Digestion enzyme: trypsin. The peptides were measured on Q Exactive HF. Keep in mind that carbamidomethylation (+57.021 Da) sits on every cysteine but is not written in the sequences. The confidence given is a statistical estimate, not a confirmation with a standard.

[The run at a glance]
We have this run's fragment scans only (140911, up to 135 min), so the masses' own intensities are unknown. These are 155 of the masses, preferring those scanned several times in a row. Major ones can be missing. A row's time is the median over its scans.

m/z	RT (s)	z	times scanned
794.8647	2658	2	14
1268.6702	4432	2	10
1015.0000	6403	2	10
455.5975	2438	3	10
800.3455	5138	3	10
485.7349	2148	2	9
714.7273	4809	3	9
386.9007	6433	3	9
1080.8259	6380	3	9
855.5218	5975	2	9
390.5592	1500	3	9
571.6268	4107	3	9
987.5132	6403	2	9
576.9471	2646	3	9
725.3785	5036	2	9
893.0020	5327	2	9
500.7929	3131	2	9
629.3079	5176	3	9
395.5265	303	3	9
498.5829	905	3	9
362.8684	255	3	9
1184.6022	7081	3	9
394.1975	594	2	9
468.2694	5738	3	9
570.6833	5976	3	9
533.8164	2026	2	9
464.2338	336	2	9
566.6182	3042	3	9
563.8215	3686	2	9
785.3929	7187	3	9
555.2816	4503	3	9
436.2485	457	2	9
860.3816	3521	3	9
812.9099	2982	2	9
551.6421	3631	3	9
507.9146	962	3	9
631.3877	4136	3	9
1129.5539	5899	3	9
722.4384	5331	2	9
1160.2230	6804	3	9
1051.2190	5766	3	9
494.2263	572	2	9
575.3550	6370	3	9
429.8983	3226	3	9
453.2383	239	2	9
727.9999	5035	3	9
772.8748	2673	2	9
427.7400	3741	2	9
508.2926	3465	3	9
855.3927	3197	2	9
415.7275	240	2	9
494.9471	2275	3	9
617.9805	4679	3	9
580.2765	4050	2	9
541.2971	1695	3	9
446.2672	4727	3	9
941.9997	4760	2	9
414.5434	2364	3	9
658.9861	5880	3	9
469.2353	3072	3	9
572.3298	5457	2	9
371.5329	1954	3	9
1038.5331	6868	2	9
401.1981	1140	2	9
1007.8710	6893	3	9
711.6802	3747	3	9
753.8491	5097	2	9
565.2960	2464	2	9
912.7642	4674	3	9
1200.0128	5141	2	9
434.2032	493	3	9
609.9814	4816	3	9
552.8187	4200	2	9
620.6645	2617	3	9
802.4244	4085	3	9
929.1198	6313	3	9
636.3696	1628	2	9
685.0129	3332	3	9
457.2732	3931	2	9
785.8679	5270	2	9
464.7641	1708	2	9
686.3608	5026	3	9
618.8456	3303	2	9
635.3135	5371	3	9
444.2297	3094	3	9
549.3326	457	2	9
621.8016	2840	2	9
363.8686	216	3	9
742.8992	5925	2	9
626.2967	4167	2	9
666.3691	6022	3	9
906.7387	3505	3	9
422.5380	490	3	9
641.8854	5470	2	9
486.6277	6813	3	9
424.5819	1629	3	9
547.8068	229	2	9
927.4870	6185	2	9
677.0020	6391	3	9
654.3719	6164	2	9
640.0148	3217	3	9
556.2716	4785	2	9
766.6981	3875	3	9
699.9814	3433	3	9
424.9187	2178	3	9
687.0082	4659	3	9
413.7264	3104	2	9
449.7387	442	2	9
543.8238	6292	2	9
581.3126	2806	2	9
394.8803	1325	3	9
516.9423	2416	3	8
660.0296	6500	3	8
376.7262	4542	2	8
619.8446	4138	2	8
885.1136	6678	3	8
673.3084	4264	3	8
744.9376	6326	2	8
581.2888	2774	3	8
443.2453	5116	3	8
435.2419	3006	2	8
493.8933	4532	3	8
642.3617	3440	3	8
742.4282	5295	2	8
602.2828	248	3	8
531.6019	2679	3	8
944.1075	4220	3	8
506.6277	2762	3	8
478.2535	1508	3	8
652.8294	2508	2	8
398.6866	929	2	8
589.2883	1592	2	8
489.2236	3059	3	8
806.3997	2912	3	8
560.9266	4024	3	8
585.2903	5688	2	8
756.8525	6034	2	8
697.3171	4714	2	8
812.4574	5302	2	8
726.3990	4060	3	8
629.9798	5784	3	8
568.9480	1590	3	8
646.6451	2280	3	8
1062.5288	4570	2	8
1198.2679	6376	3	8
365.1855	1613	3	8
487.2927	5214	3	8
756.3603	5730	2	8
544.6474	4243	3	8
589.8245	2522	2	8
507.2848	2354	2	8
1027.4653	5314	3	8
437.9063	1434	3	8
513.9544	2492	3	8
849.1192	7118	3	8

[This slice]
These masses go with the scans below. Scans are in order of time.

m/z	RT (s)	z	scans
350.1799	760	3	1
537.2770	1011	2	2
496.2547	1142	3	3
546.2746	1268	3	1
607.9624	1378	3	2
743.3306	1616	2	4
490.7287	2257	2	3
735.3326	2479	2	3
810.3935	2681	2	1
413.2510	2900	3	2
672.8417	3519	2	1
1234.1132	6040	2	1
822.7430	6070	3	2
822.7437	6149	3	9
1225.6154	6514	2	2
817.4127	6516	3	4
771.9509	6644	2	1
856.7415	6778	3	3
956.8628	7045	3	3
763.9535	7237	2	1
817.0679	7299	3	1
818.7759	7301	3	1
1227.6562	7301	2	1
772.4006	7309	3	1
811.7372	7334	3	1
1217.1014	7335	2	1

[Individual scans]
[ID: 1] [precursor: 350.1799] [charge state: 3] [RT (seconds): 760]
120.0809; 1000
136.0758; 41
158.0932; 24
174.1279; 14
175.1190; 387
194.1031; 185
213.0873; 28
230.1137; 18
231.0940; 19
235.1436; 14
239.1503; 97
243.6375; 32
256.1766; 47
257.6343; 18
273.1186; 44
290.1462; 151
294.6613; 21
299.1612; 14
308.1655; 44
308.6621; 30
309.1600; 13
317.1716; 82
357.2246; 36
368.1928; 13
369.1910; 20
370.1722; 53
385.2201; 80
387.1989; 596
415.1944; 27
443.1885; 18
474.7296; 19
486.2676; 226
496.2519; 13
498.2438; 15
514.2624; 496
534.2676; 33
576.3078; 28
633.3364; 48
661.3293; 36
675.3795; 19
Matches:
1) VREEFPDR selected as M+1 | confident
Fragment matches: {"y1 +R": 175.1190, "y2 +D": 290.1462, "y3 +P": 387.1989, "y3²⁺": 194.1031, "y4 +F": 534.2676, "y7²⁺ +REE": 474.7296, "b2 +VR": 256.1766, "b3 +E": 385.2201, "b4 +E": 514.2624, "b4²⁺": 257.6343, "b5 +F": 661.3293, "y1-NH3": 158.0932, "y2-NH3": 273.1186, "y3-H2O": 369.1910, "y3-NH3": 370.1722, "b2-NH3": 239.1503, "b2-NH3²⁺": 120.0809, "b3-NH3": 368.1928, "b4-H2O": 496.2519, "a3": 357.2246, "a4": 486.2676, "a5": 633.3364, "int PD": 213.0873, "int REE": 415.1944}

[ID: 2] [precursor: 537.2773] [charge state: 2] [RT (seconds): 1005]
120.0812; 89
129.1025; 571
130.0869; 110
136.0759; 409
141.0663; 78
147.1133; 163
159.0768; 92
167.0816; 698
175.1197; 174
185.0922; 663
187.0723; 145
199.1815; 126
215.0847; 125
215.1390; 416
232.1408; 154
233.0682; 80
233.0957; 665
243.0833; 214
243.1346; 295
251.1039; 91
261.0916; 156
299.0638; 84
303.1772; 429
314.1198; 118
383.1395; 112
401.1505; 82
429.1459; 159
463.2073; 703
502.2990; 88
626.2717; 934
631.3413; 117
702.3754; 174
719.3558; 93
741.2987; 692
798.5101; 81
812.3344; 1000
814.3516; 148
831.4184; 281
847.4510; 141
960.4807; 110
Matches:
1) LEEAEGNALK | confident
Fragment matches: {"y1 +K": 147.1133, "y5": 502.2990, "y6 +E": 631.3413, "y7 +A": 702.3754, "y8 +E": 831.4184, "y9 +E": 960.4807, "b2 +LE": 243.1346, "b8": 814.3516, "y1-H2O": 129.1025, "y1-NH3": 130.0869, "a2": 215.1390}
Likely interfering peptide: EMADYCAGR, charge 2, m/z 536.71; its peaks: y1 175.1197, y2 232.1408, b2 261.0916, y3 303.1772, y4 463.2073, y5 626.2717, y6 741.2987, y7 812.3344

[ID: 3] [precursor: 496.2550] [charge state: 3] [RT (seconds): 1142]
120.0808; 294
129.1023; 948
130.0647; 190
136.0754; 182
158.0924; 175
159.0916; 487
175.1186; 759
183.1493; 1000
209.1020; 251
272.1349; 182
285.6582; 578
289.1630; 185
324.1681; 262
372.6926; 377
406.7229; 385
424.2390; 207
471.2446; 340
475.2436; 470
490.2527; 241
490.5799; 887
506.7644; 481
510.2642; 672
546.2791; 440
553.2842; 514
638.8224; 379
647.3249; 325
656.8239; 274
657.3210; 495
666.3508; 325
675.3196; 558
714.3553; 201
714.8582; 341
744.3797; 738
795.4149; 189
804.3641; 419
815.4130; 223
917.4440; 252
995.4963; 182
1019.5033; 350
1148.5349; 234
Matches:
1) RRQELEEAWNR | confident
Fragment matches: {"y1 +R": 175.1186, "y2 +N": 289.1630, "y3 +W": 475.2436, "y4 +A": 546.2791, "y5 +E": 675.3196, "y6 +E": 804.3641, "y7 +L": 917.4440, "b4²⁺": 285.6582, "b6²⁺ +LE": 406.7229, "b7²⁺ +E": 471.2446, "b8²⁺ +A": 506.7644, "b10²⁺ +WN": 656.8239, "y1-NH3": 158.0924, "y2-NH3": 272.1349, "y5-H2O": 657.3210, "b3-NH3": 424.2390, "b4-NH3": 553.2842, "b6-NH3": 795.4149, "b8-NH3": 995.4963, "p-H2O³⁺": 490.2527, "p-NH3³⁺": 490.5799, "imm. W": 159.0916}

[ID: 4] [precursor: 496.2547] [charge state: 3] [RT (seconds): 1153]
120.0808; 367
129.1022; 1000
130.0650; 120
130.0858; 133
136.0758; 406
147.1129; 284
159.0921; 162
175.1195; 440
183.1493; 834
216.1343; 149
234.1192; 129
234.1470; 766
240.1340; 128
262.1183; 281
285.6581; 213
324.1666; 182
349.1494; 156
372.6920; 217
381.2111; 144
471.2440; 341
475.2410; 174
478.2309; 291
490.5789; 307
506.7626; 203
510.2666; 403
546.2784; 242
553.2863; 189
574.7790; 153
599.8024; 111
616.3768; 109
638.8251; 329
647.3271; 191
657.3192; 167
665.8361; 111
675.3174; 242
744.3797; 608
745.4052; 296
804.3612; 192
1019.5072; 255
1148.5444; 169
The same precursor as scan 3 and at about the same time. Shared peaks include scan 3's b4²⁺, b7²⁺, b8²⁺, y1, y3, y4, y5 and y6.
Matches:
1) RRQELEEAWNR | confident
Fragment matches: {"y1 +R": 175.1195, "y3 +WN": 475.2410, "y4 +A": 546.2784, "y5 +E": 675.3174, "y6 +E": 804.3612, "y10²⁺": 665.8361, "b4²⁺": 285.6581, "b7²⁺ +LEE": 471.2440, "b8²⁺ +A": 506.7626, "b9²⁺ +W": 599.8024, "y5-H2O": 657.3192, "b4-NH3": 553.2863, "p-NH3³⁺": 490.5789, "imm. W": 159.0921}

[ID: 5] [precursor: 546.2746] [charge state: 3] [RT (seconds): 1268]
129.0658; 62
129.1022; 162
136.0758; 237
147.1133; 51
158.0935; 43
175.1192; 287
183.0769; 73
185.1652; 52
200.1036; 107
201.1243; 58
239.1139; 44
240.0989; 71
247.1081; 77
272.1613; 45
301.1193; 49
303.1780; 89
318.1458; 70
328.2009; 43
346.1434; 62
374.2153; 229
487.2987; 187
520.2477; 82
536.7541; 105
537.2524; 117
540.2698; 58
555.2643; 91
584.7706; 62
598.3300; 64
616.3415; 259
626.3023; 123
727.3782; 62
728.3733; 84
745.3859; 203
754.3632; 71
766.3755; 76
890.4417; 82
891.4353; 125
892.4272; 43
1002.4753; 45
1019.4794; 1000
Matches:
1) QQLVEADVQAHQDR | fairly confident
Fragment matches: {"y1 +R": 175.1192, "y4 +HQD": 555.2643, "y5 +A": 626.3023, "y6 +Q": 754.3632, "y9²⁺ +ADV": 520.2477, "y10²⁺ +E": 584.7706, "y1-NH3": 158.0935, "y4-H2O": 537.2524, "b2-H2O": 239.1139, "b2-NH3": 240.0989, "b7-H2O": 766.3755, "p-H2O³⁺": 540.2698}

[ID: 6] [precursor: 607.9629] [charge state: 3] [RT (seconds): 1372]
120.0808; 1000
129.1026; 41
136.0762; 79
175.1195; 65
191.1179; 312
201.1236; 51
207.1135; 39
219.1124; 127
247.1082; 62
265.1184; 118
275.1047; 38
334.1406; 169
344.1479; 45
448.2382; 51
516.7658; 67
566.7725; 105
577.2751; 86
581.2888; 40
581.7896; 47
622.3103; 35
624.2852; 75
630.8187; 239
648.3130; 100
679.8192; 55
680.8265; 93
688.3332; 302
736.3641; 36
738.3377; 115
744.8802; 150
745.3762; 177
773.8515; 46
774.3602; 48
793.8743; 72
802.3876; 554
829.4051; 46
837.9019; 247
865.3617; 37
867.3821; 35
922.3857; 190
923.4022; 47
Matches:
1) FADIDVENSEENRRK | confident
Fragment matches: {"y8²⁺": 516.7658, "y9²⁺ +E": 581.2888, "y10²⁺ +V": 630.8187, "y11²⁺ +D": 688.3332, "y12²⁺ +I": 744.8802, "y13²⁺ +D": 802.3876, "y14²⁺ +A": 837.9019, "b2 +FA": 219.1124, "b3 +D": 334.1406, "y1-H2O": 129.1026, "y10-NH3²⁺": 622.3103, "y11-NH3²⁺": 679.8192, "y12-NH3²⁺": 736.3641, "y13-NH3²⁺": 793.8743, "y14-NH3²⁺": 829.4051, "a2": 191.1179, "int DID": 344.1479, "imm. F": 120.0808, "y9²⁺ M+1": 581.7896, "y12²⁺ M+1": 745.3762}
Likely interfering peptide: EYGGCAEICR, charge 2, m/z 607.75; its peaks: y1 175.1195, y3 448.2382, y4 577.2751, y5 648.3130, y7 865.3617, y8 922.3857

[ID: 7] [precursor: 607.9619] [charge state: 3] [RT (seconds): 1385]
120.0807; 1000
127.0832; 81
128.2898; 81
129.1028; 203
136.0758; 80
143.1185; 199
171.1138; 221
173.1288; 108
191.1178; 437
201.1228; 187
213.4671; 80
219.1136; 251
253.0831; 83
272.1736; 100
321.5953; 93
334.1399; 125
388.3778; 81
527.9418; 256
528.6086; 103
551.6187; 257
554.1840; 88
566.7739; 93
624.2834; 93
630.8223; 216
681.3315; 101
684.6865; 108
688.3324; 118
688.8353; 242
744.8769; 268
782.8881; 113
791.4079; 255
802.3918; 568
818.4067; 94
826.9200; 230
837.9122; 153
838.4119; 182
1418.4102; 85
The same precursor as scan 6 and at about the same time. Recurring here: that scan's b2, b3, y10²⁺, y11²⁺, y12²⁺, y13²⁺ and y14²⁺.
Matches:
1) FADIDVENSEENRRK | fairly confident
Fragment matches: {"y10²⁺": 630.8223, "y11²⁺ +D": 688.3324, "y12²⁺ +I": 744.8769, "y13²⁺ +D": 802.3918, "y14²⁺ +A": 837.9122, "b2 +FA": 219.1136, "b3 +D": 334.1399, "y1-H2O": 129.1028, "a2": 191.1178, "imm. F": 120.0807, "y14²⁺ M+1": 838.4119}

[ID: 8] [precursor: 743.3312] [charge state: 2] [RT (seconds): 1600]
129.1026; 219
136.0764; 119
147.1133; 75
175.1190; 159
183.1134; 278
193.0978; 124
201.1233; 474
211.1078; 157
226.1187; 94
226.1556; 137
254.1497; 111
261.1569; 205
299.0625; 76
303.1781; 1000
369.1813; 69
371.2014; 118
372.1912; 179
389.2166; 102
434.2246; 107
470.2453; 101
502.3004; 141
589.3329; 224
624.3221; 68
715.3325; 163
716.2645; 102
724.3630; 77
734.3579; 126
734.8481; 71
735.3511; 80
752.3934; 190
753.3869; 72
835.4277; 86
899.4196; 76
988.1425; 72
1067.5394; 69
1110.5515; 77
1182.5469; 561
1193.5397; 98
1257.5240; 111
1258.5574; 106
Matches:
1) EVDDQM[Oxidation]YSIQNK | confident
Fragment matches: {"y1 +K": 147.1133, "y2 +N": 261.1569, "y3 +Q": 389.2166, "y4 +I": 502.3004, "y5 +S": 589.3329, "y6 +Y": 752.3934, "y1-H2O": 129.1026, "y3-NH3": 372.1912, "y10-CH4SO": 1193.5397, "b2-H2O": 211.1078, "b6-H2O": 716.2645, "a2": 201.1233, "imm. Y": 136.0764}

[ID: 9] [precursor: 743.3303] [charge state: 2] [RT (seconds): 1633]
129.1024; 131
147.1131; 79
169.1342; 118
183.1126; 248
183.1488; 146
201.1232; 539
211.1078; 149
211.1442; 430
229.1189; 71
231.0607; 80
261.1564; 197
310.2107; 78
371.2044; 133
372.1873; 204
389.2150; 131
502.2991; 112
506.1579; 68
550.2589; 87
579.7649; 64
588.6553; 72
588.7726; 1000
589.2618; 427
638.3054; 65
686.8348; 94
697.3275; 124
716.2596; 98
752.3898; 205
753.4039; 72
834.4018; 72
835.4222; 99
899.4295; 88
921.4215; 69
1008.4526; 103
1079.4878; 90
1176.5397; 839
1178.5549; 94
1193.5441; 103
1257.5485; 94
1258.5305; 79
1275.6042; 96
Same precursor as scan 8. Recurring here: scan 8's y1, y2, y3, y4 and y6.
Matches:
1) EVDDQM[Oxidation]YSIQNK | confident
Fragment matches: {"y1 +K": 147.1131, "y2 +N": 261.1564, "y3 +Q": 389.2150, "y4 +I": 502.2991, "y6 +YS": 752.3898, "y7 +M[Oxidation]": 899.4295, "y10 +DDQ": 1257.5485, "b2 +EV": 229.1189, "y1-H2O": 129.1024, "y3-H2O": 371.2044, "y3-NH3": 372.1873, "y10-CH4SO": 1193.5441, "b2-H2O": 211.1078, "b6-H2O": 716.2596, "a2": 201.1232, "int DDQM[Oxidation]": 506.1579}

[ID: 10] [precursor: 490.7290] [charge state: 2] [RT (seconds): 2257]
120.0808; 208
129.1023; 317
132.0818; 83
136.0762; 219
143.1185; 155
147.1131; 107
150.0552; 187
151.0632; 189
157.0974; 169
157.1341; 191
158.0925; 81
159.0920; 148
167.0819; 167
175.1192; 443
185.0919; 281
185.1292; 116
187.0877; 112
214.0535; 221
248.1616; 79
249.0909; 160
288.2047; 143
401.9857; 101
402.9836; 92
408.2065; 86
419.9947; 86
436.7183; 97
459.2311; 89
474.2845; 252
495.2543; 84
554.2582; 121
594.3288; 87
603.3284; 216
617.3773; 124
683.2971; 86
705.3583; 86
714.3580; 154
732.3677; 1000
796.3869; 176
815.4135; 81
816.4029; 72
Matches:
1) TM[Oxidation]EEWLR | confident
Fragment matches: {"y1 +R": 175.1192, "y2 +L": 288.2047, "y3 +W": 474.2845, "y4 +E": 603.3284, "y5 +E": 732.3677, "b2 +TM[Oxidation]": 249.0909, "y1-NH3": 158.0925, "y5-H2O": 714.3580, "b2-CH4SO": 185.0919, "imm. W": 159.0920}

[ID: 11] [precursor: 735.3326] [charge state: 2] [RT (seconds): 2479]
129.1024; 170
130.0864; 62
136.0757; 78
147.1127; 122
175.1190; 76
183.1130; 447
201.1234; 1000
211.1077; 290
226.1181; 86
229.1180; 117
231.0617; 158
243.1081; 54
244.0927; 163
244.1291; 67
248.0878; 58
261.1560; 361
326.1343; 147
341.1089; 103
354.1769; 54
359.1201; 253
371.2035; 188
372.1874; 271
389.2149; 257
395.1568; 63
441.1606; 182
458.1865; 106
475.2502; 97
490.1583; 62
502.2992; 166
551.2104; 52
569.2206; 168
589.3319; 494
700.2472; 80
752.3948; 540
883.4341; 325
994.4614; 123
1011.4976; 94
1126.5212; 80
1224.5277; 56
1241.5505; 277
Against scan 9, the neutral mass is about 16.00 Da lighter. Recurring here: scan 9's b2, y1, y2, y3, y4 and y6. Shifted by that mass: scan 9's y7 to 883.4341, y10 to 1241.5505.
Matches:
1) EVDDQMYSIQNK | confident
Fragment matches: {"y1 +K": 147.1127, "y2 +N": 261.1560, "y3 +Q": 389.2149, "y4 +I": 502.2992, "y5 +S": 589.3319, "y6 +Y": 752.3948, "y7 +M": 883.4341, "y8 +Q": 1011.4976, "y9 +D": 1126.5212, "y10 +D": 1241.5505, "b2 +EV": 229.1180, "y1-H2O": 129.1024, "y1-NH3": 130.0864, "y2-NH3": 244.1291, "y3-H2O": 371.2035, "y3-NH3": 372.1874, "y8-NH3": 994.4614, "y10-NH3": 1224.5277, "b2-H2O": 211.1077, "b3-H2O": 326.1343, "b4-H2O": 441.1606, "b5-H2O": 569.2206, "a2": 201.1234, "int DD": 231.0617, "int QN": 243.1081, "int DQ": 244.0927, "int DDQ": 359.1201, "int VDDQ": 458.1865, "int DDQM": 490.1583, "imm. Y": 136.0757}

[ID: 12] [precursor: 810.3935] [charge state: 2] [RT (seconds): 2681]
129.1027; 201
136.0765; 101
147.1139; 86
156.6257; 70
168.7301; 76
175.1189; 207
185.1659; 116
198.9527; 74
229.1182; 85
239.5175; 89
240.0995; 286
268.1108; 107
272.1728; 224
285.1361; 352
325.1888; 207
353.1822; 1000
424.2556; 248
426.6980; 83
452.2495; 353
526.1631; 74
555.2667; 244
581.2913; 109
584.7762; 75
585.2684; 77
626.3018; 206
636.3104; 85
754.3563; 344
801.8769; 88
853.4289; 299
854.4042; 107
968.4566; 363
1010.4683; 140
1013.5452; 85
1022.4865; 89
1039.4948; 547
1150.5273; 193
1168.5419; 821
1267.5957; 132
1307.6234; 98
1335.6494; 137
Against scan 5, the neutral mass is about 17.03 Da lighter. Recurring here: scan 5's y1, y4, y5, y6 and y10²⁺.
Matches:
1) [Gln->pyro-Glu]-QQLVEADVQAHQDR | confident
Fragment matches: {"y1 +R": 175.1189, "y4 +HQD": 555.2667, "y5 +A": 626.3018, "y6 +Q": 754.3563, "y7 +V": 853.4289, "y8 +D": 968.4566, "y9 +A": 1039.4948, "y10 +E": 1168.5419, "y10²⁺": 584.7762, "y11 +V": 1267.5957, "b2 +[Gln->pyro-Glu]-QQ": 240.0995, "b3 +L": 353.1822, "b4 +V": 452.2495, "b5 +E": 581.2913, "y10-H2O": 1150.5273, "a3": 325.1888, "a4": 424.2556, "p-NH3²⁺": 801.8769, "int VE": 229.1182}

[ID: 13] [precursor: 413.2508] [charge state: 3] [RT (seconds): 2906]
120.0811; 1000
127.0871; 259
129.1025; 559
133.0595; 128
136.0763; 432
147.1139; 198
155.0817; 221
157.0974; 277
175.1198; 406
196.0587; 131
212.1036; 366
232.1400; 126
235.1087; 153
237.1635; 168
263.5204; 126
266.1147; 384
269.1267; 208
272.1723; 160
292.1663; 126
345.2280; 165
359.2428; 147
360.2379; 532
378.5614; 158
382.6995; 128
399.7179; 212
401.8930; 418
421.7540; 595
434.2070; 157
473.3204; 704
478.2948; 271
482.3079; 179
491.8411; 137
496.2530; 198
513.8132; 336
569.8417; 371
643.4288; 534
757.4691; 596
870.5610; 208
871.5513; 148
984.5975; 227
Matches:
1) VGPNLNGLIGRK | confident
Fragment matches: {"y1 +K": 147.1139, "y3 +GR": 360.2379, "y4 +I": 473.3204, "y4²⁺": 237.1635, "y6 +GL": 643.4288, "y7 +N": 757.4691, "y8 +L": 870.5610, "y9 +N": 984.5975, "y11²⁺ +GP": 569.8417, "b2 +VG": 157.0974, "a2": 129.1025, "int GPN": 269.1267, "int PNLNG": 496.2530}

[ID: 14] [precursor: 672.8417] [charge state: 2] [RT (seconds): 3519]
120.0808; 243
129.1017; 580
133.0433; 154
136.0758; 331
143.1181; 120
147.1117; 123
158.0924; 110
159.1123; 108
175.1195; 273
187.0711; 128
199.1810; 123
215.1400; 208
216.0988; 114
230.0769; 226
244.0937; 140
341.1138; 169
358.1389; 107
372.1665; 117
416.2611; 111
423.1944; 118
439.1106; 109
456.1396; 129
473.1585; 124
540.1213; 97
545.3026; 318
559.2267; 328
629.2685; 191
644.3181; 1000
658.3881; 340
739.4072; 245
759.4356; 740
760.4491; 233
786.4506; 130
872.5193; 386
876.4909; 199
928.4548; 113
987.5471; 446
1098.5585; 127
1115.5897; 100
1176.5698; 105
Matches:
1) DNQDLTLEQIR | confident
Fragment matches: {"y1 +R": 175.1195, "y3 +QI": 416.2611, "y4 +E": 545.3026, "y5 +L": 658.3881, "y6 +T": 759.4356, "y7 +L": 872.5193, "y8 +D": 987.5471, "b2 +DN": 230.0769, "b3 +Q": 358.1389, "b4 +D": 473.1585, "y1-NH3": 158.0924, "b4-NH3": 456.1396, "int LT": 215.1400, "int QD-CO": 216.0988, "int QD": 244.0937}

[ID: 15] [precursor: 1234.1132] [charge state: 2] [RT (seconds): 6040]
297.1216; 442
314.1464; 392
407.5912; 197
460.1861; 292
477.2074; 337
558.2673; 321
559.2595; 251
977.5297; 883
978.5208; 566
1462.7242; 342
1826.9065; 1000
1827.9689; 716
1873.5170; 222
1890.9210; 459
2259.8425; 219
Matches:
1) QGQYVPM[Oxidation]AIEEQVPIIYCGVR selected as M+1 | leaning
2) QGQYVP[Oxidation]MAIEEQVPIIYCGVR selected as M+1 | doubtful
Fragment matches for the leading candidate: {"y8": 977.5297, "y12": 1462.7242, "y16": 1890.9210, "b3 +QGQ": 314.1464, "b4 +Y": 477.2074, "b3-NH3": 297.1216, "b4-NH3": 460.1861, "b5-H2O": 558.2673, "b5-NH3": 559.2595}

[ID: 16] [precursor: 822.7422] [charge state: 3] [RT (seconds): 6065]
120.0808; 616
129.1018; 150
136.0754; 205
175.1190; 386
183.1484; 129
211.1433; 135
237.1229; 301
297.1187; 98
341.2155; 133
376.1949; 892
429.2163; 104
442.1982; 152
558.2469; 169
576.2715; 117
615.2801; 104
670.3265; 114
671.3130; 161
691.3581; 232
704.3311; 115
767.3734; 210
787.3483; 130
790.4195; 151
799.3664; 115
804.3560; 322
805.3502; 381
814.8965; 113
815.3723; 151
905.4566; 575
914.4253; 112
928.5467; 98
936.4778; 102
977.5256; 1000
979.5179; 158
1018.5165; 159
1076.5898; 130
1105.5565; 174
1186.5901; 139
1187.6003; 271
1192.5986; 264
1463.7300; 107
Matches:
1) QGQYVPM[Oxidation]AIEEQVPIIYCGVR | fairly confident
Fragment matches: {"y1 +R": 175.1190, "y6": 767.3734, "y8 +PI": 977.5256, "y9 +V": 1076.5898, "b5": 576.2715, "b3-NH3": 297.1187, "int PM[Oxidation]AI": 429.2163, "imm. Y": 136.0754}

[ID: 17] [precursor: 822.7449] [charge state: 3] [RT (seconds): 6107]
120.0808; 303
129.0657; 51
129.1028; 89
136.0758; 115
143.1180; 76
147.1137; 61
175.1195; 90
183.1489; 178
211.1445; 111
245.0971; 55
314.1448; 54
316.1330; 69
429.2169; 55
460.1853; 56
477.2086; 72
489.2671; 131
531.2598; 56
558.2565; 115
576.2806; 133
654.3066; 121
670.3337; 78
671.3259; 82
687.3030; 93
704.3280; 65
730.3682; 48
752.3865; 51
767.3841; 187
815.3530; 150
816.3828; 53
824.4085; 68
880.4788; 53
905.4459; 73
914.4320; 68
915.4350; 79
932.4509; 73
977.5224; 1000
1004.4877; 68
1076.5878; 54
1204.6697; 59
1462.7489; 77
The same precursor as scan 16. Recurring here: that scan's b5, y1, y6, y8 and y9.
Matches:
1) QGQYVPM[Oxidation]AIEEQVPIIYCGVR | confident
Fragment matches: {"y1 +R": 175.1195, "y5": 654.3066, "y6 +I": 767.3841, "y7 +I": 880.4788, "y8 +P": 977.5224, "y8²⁺": 489.2671, "y9 +V": 1076.5878, "y10 +Q": 1204.6697, "y12 +EE": 1462.7489, "b3 +QGQ": 314.1448, "b4 +Y": 477.2086, "b5 +V": 576.2806, "b9": 1004.4877, "b4-NH3": 460.1853, "b5-H2O": 558.2565, "int PI-CO": 183.1489, "int PI": 211.1445, "int PM[Oxidation]": 245.0971, "int PM[Oxidation]A": 316.1330, "int PM[Oxidation]AI": 429.2169, "int PM[Oxidation]AIEE": 687.3030, "imm. Y": 136.0758}

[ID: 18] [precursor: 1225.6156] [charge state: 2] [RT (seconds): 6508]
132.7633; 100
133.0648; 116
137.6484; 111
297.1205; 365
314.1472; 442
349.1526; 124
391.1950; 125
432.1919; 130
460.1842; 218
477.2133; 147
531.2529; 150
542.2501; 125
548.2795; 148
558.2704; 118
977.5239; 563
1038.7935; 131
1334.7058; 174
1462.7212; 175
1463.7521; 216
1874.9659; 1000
Compared with scan 17, this peptide measures about 16.00 Da lighter. Recurring here: scan 17's b3, b4, y8 and y12.
Matches:
1) QGQYVPMAIEEQVPIIYCGVR | fairly confident
Fragment matches: {"y8": 977.5239, "y12": 1462.7212, "y16": 1874.9659, "b3 +QGQ": 314.1472, "b4 +Y": 477.2133, "b3-NH3": 297.1205, "b4-NH3": 460.1842, "b5-H2O": 558.2704, "int GQY": 349.1526}

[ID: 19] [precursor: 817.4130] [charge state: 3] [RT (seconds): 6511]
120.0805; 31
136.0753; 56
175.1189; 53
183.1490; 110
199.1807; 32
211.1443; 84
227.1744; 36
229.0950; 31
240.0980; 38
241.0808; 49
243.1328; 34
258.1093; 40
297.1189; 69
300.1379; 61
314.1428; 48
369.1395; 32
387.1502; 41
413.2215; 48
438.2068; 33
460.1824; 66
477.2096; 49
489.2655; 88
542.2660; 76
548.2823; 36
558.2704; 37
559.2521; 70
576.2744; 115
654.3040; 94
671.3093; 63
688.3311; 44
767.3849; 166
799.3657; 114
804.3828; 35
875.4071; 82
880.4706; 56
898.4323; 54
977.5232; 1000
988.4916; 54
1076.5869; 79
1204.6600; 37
The same neutral mass as scan 18, in a different charge state and at about the same time. The peaks in common include scan 18's b3, b4 and y8.
Matches:
1) QGQYVPMAIEEQVPIIYCGVR | confident
Fragment matches: {"y1 +R": 175.1189, "y5": 654.3040, "y6 +I": 767.3849, "y7 +I": 880.4706, "y8 +P": 977.5232, "y8²⁺": 489.2655, "y9 +V": 1076.5869, "y10 +Q": 1204.6600, "b3 +QGQ": 314.1428, "b4 +Y": 477.2096, "b5 +V": 576.2744, "b8 +PMA": 875.4071, "b9 +I": 988.4916, "b3-NH3": 297.1189, "b4-NH3": 460.1824, "b5-H2O": 558.2704, "b5-NH3": 559.2521, "a5": 548.2823, "int PI-CO": 183.1490, "int II-CO": 199.1807, "int PI": 211.1443, "int II": 227.1744, "int EQ-H2O": 240.0980, "int IE": 243.1328, "int EQ": 258.1093, "int PMA": 300.1379, "int EEQ-H2O": 369.1395, "int EEQ": 387.1502, "int PMAI": 413.2215, "int PMAIE": 542.2660, "int PMAIEE": 671.3093, "imm. Y": 136.0753}

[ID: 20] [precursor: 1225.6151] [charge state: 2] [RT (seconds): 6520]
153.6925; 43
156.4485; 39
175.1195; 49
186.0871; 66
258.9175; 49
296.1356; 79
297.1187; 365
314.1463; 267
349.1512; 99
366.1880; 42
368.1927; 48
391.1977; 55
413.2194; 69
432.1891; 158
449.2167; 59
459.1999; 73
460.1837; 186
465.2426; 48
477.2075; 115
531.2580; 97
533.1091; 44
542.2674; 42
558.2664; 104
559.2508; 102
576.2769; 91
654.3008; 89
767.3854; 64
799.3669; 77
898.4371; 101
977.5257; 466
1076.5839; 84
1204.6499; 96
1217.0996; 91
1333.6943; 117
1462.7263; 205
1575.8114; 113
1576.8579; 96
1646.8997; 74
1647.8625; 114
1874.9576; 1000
Same precursor as scan 18 and at about the same time. Shared peaks include that scan's b3, b4, y8, y12 and y16.
Matches:
1) QGQYVPMAIEEQVPIIYCGVR | confident
Fragment matches: {"y1 +R": 175.1195, "y5": 654.3008, "y6 +I": 767.3854, "y8 +PI": 977.5257, "y9 +V": 1076.5839, "y10 +Q": 1204.6499, "y11 +E": 1333.6943, "y12 +E": 1462.7263, "y13 +I": 1575.8114, "y16 +PMA": 1874.9576, "b2 +QG": 186.0871, "b3 +Q": 314.1463, "b4 +Y": 477.2075, "b5 +V": 576.2769, "b3-H2O": 296.1356, "b3-NH3": 297.1187, "b4-H2O": 459.1999, "b4-NH3": 460.1837, "b5-H2O": 558.2664, "b5-NH3": 559.2508, "a4": 449.2167, "p-NH3²⁺": 1217.0996, "int GQY": 349.1512, "int QYV": 391.1977, "int PMAI": 413.2194, "int PMAIE": 542.2674}

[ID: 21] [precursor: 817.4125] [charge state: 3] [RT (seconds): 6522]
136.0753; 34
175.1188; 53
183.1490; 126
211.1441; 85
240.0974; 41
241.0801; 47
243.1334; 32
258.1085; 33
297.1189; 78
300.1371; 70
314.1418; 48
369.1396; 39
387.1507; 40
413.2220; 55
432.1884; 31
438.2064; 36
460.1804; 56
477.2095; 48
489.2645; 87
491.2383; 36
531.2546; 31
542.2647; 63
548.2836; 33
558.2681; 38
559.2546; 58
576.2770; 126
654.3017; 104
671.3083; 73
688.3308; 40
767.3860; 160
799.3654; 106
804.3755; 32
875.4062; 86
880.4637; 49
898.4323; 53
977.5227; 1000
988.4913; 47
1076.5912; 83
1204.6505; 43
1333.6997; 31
Same neutral mass as scan 20, in a different charge state and at about the same time. The peaks in common include that scan's b5, y1, y5, y6, y8, y9, y10 and y11.
Matches:
1) QGQYVPMAIEEQVPIIYCGVR | confident
Fragment matches: {"y1 +R": 175.1188, "y4 +CGV": 491.2383, "y5 +Y": 654.3017, "y6 +I": 767.3860, "y7 +I": 880.4637, "y8 +P": 977.5227, "y8²⁺": 489.2645, "y9 +V": 1076.5912, "y10 +Q": 1204.6505, "y11 +E": 1333.6997, "b3 +QGQ": 314.1418, "b4 +Y": 477.2095, "b5 +V": 576.2770, "b7 +PM": 804.3755, "b8 +A": 875.4062, "b9 +I": 988.4913, "b3-NH3": 297.1189, "b4-NH3": 460.1804, "b5-H2O": 558.2681, "b5-NH3": 559.2546, "a5": 548.2836, "int PI-CO": 183.1490, "int PI": 211.1441, "int EQ-H2O": 240.0974, "int IE": 243.1334, "int EQ": 258.1085, "int PMA": 300.1371, "int EEQ-H2O": 369.1396, "int EEQ": 387.1507, "int PMAI": 413.2220, "int PMAIE": 542.2647, "int PMAIEE": 671.3083, "imm. Y": 136.0753}

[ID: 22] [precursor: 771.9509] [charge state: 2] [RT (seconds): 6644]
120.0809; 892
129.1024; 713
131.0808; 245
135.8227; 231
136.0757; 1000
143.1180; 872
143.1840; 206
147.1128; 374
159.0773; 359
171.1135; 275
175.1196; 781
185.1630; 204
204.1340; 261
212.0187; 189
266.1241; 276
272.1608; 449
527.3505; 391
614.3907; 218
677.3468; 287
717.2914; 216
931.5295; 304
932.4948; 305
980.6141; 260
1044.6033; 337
Matches:
1) SALAGVIM[Oxidation]GLSPILGK | confident
Fragment matches: {"y1 +K": 147.1128, "y2 +G": 204.1340, "y5 +PIL": 527.3505, "y6 +S": 614.3907, "y9 +M[Oxidation]GL": 931.5295, "y10 +I": 1044.6033, "b2 +SA": 159.0773, "b3 +L": 272.1608, "y1-H2O": 129.1024, "y10-CH4SO": 980.6141, "a2": 131.0808}

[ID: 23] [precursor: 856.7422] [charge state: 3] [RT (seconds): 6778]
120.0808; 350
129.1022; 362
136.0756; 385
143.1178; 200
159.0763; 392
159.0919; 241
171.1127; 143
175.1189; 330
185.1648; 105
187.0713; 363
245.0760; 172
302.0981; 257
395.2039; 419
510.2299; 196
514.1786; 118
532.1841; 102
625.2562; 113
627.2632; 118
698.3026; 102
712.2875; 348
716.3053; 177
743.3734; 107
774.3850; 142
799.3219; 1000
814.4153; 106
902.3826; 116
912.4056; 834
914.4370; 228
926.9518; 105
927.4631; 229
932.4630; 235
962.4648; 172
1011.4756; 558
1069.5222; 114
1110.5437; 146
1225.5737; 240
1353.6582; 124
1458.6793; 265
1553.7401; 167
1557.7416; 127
Matches: no reliable match

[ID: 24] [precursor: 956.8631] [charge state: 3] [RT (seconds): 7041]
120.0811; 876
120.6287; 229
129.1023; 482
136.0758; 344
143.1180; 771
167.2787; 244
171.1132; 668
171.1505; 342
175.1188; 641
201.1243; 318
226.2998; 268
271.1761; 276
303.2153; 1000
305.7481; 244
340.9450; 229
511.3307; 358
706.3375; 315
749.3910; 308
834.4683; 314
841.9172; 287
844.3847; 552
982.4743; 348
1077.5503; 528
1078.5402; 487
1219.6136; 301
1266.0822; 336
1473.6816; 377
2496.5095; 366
Matches: unassigned

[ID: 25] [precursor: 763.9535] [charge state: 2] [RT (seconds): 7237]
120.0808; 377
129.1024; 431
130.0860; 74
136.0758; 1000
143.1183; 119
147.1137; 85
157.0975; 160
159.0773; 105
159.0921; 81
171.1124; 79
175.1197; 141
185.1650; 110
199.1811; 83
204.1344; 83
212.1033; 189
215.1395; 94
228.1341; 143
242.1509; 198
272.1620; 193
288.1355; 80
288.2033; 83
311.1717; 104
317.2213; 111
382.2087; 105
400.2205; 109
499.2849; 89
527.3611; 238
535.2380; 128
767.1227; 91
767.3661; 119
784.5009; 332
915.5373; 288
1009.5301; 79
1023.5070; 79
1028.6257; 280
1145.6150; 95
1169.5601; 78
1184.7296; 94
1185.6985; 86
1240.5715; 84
Against scan 22, this peptide measures about 15.99 Da lighter. Recurring here: scan 22's b2, b3, y1, y2 and y5. Shifted by that mass: scan 22's y9 to 915.5373, y10 to 1028.6257.
Matches:
1) SALAGVIMGLSPILGK | confident
Fragment matches: {"y1 +K": 147.1137, "y2 +G": 204.1344, "y3 +L": 317.2213, "y5 +PI": 527.3611, "y8 +GLS": 784.5009, "y9 +M": 915.5373, "y10 +I": 1028.6257, "y12 +GV": 1184.7296, "b2 +SA": 159.0773, "b3 +L": 272.1620, "b5 +AG": 400.2205, "b6 +V": 499.2849, "y1-H2O": 129.1024, "y1-NH3": 130.0860, "b5-H2O": 382.2087, "int AGV": 228.1341, "int LAG": 242.1509}

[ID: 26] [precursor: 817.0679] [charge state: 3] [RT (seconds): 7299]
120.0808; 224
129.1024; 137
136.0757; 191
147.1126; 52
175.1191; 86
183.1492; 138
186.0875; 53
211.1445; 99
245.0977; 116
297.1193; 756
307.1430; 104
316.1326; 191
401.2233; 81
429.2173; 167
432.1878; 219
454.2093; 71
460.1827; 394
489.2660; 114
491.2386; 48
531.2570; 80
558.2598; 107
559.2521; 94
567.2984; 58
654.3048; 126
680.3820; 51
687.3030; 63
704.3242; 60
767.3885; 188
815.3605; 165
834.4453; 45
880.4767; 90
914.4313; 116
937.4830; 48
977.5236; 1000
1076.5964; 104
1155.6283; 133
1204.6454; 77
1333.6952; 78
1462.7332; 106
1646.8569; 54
Compared with scan 16, this peptide measures about 17.02 Da lighter. Shared peaks include that scan's y1, y6, y8 and y9. Shifted by that mass: scan 16's b5 to 559.2521.
Matches:
1) [Gln->pyro-Glu]-QGQYVPM[Oxidation]AIEEQVPIIYCGVR | confident
Fragment matches: {"y1 +R": 175.1191, "y4 +CGV": 491.2386, "y5 +Y": 654.3048, "y6 +I": 767.3885, "y7 +I": 880.4767, "y8 +P": 977.5236, "y8²⁺": 489.2660, "y9 +V": 1076.5964, "y10 +Q": 1204.6454, "y11 +E": 1333.6952, "y12 +E": 1462.7332, "y14 +AI": 1646.8569, "b3 +[Gln->pyro-Glu]-QGQ": 297.1193, "b4 +Y": 460.1827, "b5 +V": 559.2521, "a4": 432.1878, "a5": 531.2570, "int PI-CO": 183.1492, "int GQ": 186.0875, "int PI": 211.1445, "int PM[Oxidation]": 245.0977, "int PM[Oxidation]A": 316.1326, "int PM[Oxidation]AI": 429.2173, "int PM[Oxidation]AIE": 558.2598, "int PM[Oxidation]AIEE": 687.3030, "imm. Y": 136.0757}

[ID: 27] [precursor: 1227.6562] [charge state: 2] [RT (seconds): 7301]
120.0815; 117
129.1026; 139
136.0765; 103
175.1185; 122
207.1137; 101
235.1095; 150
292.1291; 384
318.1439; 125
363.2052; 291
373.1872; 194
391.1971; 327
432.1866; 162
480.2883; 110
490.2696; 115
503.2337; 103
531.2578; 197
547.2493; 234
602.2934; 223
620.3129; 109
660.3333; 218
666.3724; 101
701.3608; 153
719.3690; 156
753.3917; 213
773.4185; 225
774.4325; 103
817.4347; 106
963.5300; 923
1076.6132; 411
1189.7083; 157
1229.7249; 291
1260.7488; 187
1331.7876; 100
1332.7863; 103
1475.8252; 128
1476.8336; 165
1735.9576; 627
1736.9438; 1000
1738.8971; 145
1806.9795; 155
Matches:
1) SFGVVSAAPYGSAAILPISWAYVK | confident
Fragment matches: {"y4": 480.2883, "y5 +W": 666.3724, "y6 +S": 753.3917, "y8 +PI": 963.5300, "y9 +L": 1076.6132, "y10 +I": 1189.7083, "y11 +A": 1260.7488, "y12 +A": 1331.7876, "y14 +GS": 1475.8252, "y16 +PY": 1735.9576, "y17 +A": 1806.9795, "b2 +SF": 235.1095, "b3 +G": 292.1291, "b4 +V": 391.1971, "b5 +V": 490.2696, "b8 +SAA": 719.3690, "y1-H2O": 129.1026, "b4-H2O": 373.1872, "b8-H2O": 701.3608, "a2": 207.1137, "a4": 363.2052, "int PYG": 318.1439, "int PYGSAA": 547.2493, "imm. F": 120.0815, "imm. Y": 136.0765, "y12 M+1": 1332.7863, "y14 M+1": 1476.8336}

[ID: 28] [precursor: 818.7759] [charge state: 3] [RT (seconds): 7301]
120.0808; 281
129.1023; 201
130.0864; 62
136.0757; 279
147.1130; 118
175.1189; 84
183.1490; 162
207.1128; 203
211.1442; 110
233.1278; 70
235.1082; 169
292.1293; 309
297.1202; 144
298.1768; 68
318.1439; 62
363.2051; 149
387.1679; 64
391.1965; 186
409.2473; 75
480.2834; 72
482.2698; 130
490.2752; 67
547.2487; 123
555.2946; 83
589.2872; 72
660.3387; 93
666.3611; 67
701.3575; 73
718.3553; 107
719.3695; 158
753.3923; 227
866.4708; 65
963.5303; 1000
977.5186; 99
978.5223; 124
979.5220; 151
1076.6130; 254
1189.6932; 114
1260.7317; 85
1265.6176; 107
Same neutral mass as scan 27, in a different charge state and at about the same time. The peaks in common include that scan's b8, y4, y5, y6, y8, y9, y10 and y11.
Matches:
1) SFGVVSAAPYGSAAILPISWAYVK | confident
Fragment matches: {"y1 +K": 147.1130, "y3 +YV": 409.2473, "y4 +A": 480.2834, "y5 +W": 666.3611, "y6 +S": 753.3923, "y7 +I": 866.4708, "y8 +P": 963.5303, "y8²⁺": 482.2698, "y9 +L": 1076.6130, "y10 +I": 1189.6932, "y11 +A": 1260.7317, "b2 +SF": 235.1082, "b3 +G": 292.1293, "b4 +V": 391.1965, "b8": 719.3695, "b14": 1265.6176, "y1-H2O": 129.1023, "y1-NH3": 130.0864, "b8-H2O": 701.3575, "a2": 207.1128, "a4": 363.2051, "int LP-CO": 183.1490, "int LP": 211.1442, "int PIS": 298.1768, "int PYG": 318.1439, "int PYGSAA": 547.2487, "int PISWA": 555.2946, "int PISWAY": 718.3553, "imm. F": 120.0808, "imm. Y": 136.0757}

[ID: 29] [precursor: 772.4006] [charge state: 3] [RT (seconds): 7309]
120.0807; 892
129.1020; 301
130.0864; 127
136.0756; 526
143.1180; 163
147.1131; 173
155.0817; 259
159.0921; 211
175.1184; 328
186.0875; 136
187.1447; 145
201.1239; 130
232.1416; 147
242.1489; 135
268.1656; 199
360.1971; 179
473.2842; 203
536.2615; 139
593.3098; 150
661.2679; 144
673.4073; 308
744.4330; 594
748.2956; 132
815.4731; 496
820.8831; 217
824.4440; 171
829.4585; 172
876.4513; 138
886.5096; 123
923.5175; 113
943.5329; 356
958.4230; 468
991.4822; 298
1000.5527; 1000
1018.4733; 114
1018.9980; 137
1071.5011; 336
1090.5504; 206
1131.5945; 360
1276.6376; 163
Matches: no confident match

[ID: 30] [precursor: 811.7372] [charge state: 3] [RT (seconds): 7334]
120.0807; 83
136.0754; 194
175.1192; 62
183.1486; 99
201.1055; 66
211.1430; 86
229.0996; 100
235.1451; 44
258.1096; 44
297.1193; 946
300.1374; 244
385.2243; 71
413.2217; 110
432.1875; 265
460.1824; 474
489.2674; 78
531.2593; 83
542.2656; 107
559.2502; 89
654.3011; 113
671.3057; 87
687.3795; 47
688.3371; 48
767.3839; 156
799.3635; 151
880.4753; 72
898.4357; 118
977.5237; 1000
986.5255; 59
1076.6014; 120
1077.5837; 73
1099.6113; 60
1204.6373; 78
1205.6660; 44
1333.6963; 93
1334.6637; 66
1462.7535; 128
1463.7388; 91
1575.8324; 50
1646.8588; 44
Against scan 26, this peptide measures about 15.99 Da lighter. The peaks in common include scan 26's y7, y8, y8²⁺, y9, y10, y11, y12 and y14.
Matches:
1) [Gln->pyro-Glu]-QGQYVPMAIEEQVPIIYCGVR | confident
Fragment matches: {"y1 +R": 175.1192, "y5": 654.3011, "y6 +I": 767.3839, "y7 +I": 880.4753, "y8 +P": 977.5237, "y8²⁺": 489.2674, "y9 +V": 1076.6014, "y10 +Q": 1204.6373, "y11 +E": 1333.6963, "y12 +E": 1462.7535, "y13 +I": 1575.8324, "y14 +A": 1646.8588, "b3 +[Gln->pyro-Glu]-QGQ": 297.1193, "b4 +Y": 460.1824, "b5 +V": 559.2502, "a4": 432.1875, "a5": 531.2593, "int PI-CO": 183.1486, "int PM-CO": 201.1055, "int PI": 211.1430, "int PM": 229.0996, "int EQ": 258.1096, "int PMA": 300.1374, "int PMAI": 413.2217, "int PMAIE": 542.2656, "int PMAIEE": 671.3057, "imm. Y": 136.0754}

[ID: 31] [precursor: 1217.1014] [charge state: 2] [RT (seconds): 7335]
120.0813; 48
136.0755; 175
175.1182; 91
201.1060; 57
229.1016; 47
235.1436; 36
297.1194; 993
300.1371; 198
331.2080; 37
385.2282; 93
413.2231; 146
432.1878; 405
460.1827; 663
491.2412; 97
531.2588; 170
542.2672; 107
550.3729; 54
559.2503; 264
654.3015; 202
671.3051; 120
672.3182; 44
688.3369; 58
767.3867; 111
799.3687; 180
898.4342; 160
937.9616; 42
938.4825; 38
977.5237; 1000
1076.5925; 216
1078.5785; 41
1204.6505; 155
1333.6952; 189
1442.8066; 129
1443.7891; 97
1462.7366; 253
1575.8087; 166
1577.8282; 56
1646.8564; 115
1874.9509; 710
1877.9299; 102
Same neutral mass as scan 30, in a different charge state and at about the same time. Shared peaks include that scan's y6, y8, y9, y10, y11, y12, y13 and y14.
Matches:
1) [Gln->pyro-Glu]-QGQYVPMAIEEQVPIIYCGVR | confident
Fragment matches: {"y1 +R": 175.1182, "y3 +GV": 331.2080, "y4 +C": 491.2412, "y5 +Y": 654.3015, "y6 +I": 767.3867, "y8 +PI": 977.5237, "y9 +V": 1076.5925, "y10 +Q": 1204.6505, "y11 +E": 1333.6952, "y12 +E": 1462.7366, "y13 +I": 1575.8087, "y14 +A": 1646.8564, "y16 +PM": 1874.9509, "b3 +[Gln->pyro-Glu]-QGQ": 297.1194, "b4 +Y": 460.1827, "b5 +V": 559.2503, "a4": 432.1878, "a5": 531.2588, "int PM-CO": 201.1060, "int PM": 229.1016, "int PMA": 300.1371, "int PMAI": 413.2231, "int PMAIE": 542.2672, "int PMAIEE": 671.3051, "imm. Y": 136.0755}

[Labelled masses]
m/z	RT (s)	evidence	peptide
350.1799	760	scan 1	VREEFPDR selected as M+1
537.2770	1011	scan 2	LEEAEGNALK
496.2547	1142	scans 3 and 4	RRQELEEAWNR
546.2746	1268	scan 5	QQLVEADVQAHQDR
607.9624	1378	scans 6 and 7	FADIDVENSEENRRK
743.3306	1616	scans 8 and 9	EVDDQM[Oxidation]YSIQNK
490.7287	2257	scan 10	TM[Oxidation]EEWLR
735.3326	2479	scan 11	EVDDQMYSIQNK
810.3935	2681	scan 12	[Gln->pyro-Glu]-QQLVEADVQAHQDR
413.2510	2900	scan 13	VGPNLNGLIGRK
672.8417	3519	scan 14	DNQDLTLEQIR
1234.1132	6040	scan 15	QGQYVPM[Oxidation]AIEEQVPIIYCGVR selected as M+1 (site uncertain)
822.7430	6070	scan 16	QGQYVPM[Oxidation]AIEEQVPIIYCGVR
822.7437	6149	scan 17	QGQYVPM[Oxidation]AIEEQVPIIYCGVR
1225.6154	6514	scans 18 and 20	QGQYVPMAIEEQVPIIYCGVR
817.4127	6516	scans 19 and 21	QGQYVPMAIEEQVPIIYCGVR
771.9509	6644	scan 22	SALAGVIM[Oxidation]GLSPILGK
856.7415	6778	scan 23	no label
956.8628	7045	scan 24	no label
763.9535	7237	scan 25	SALAGVIMGLSPILGK
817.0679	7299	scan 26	[Gln->pyro-Glu]-QGQYVPM[Oxidation]AIEEQVPIIYCGVR
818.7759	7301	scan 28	SFGVVSAAPYGSAAILPISWAYVK
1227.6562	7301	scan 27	SFGVVSAAPYGSAAILPISWAYVK
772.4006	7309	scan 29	no label
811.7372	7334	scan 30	[Gln->pyro-Glu]-QGQYVPMAIEEQVPIIYCGVR
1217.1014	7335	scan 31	[Gln->pyro-Glu]-QGQYVPMAIEEQVPIIYCGVR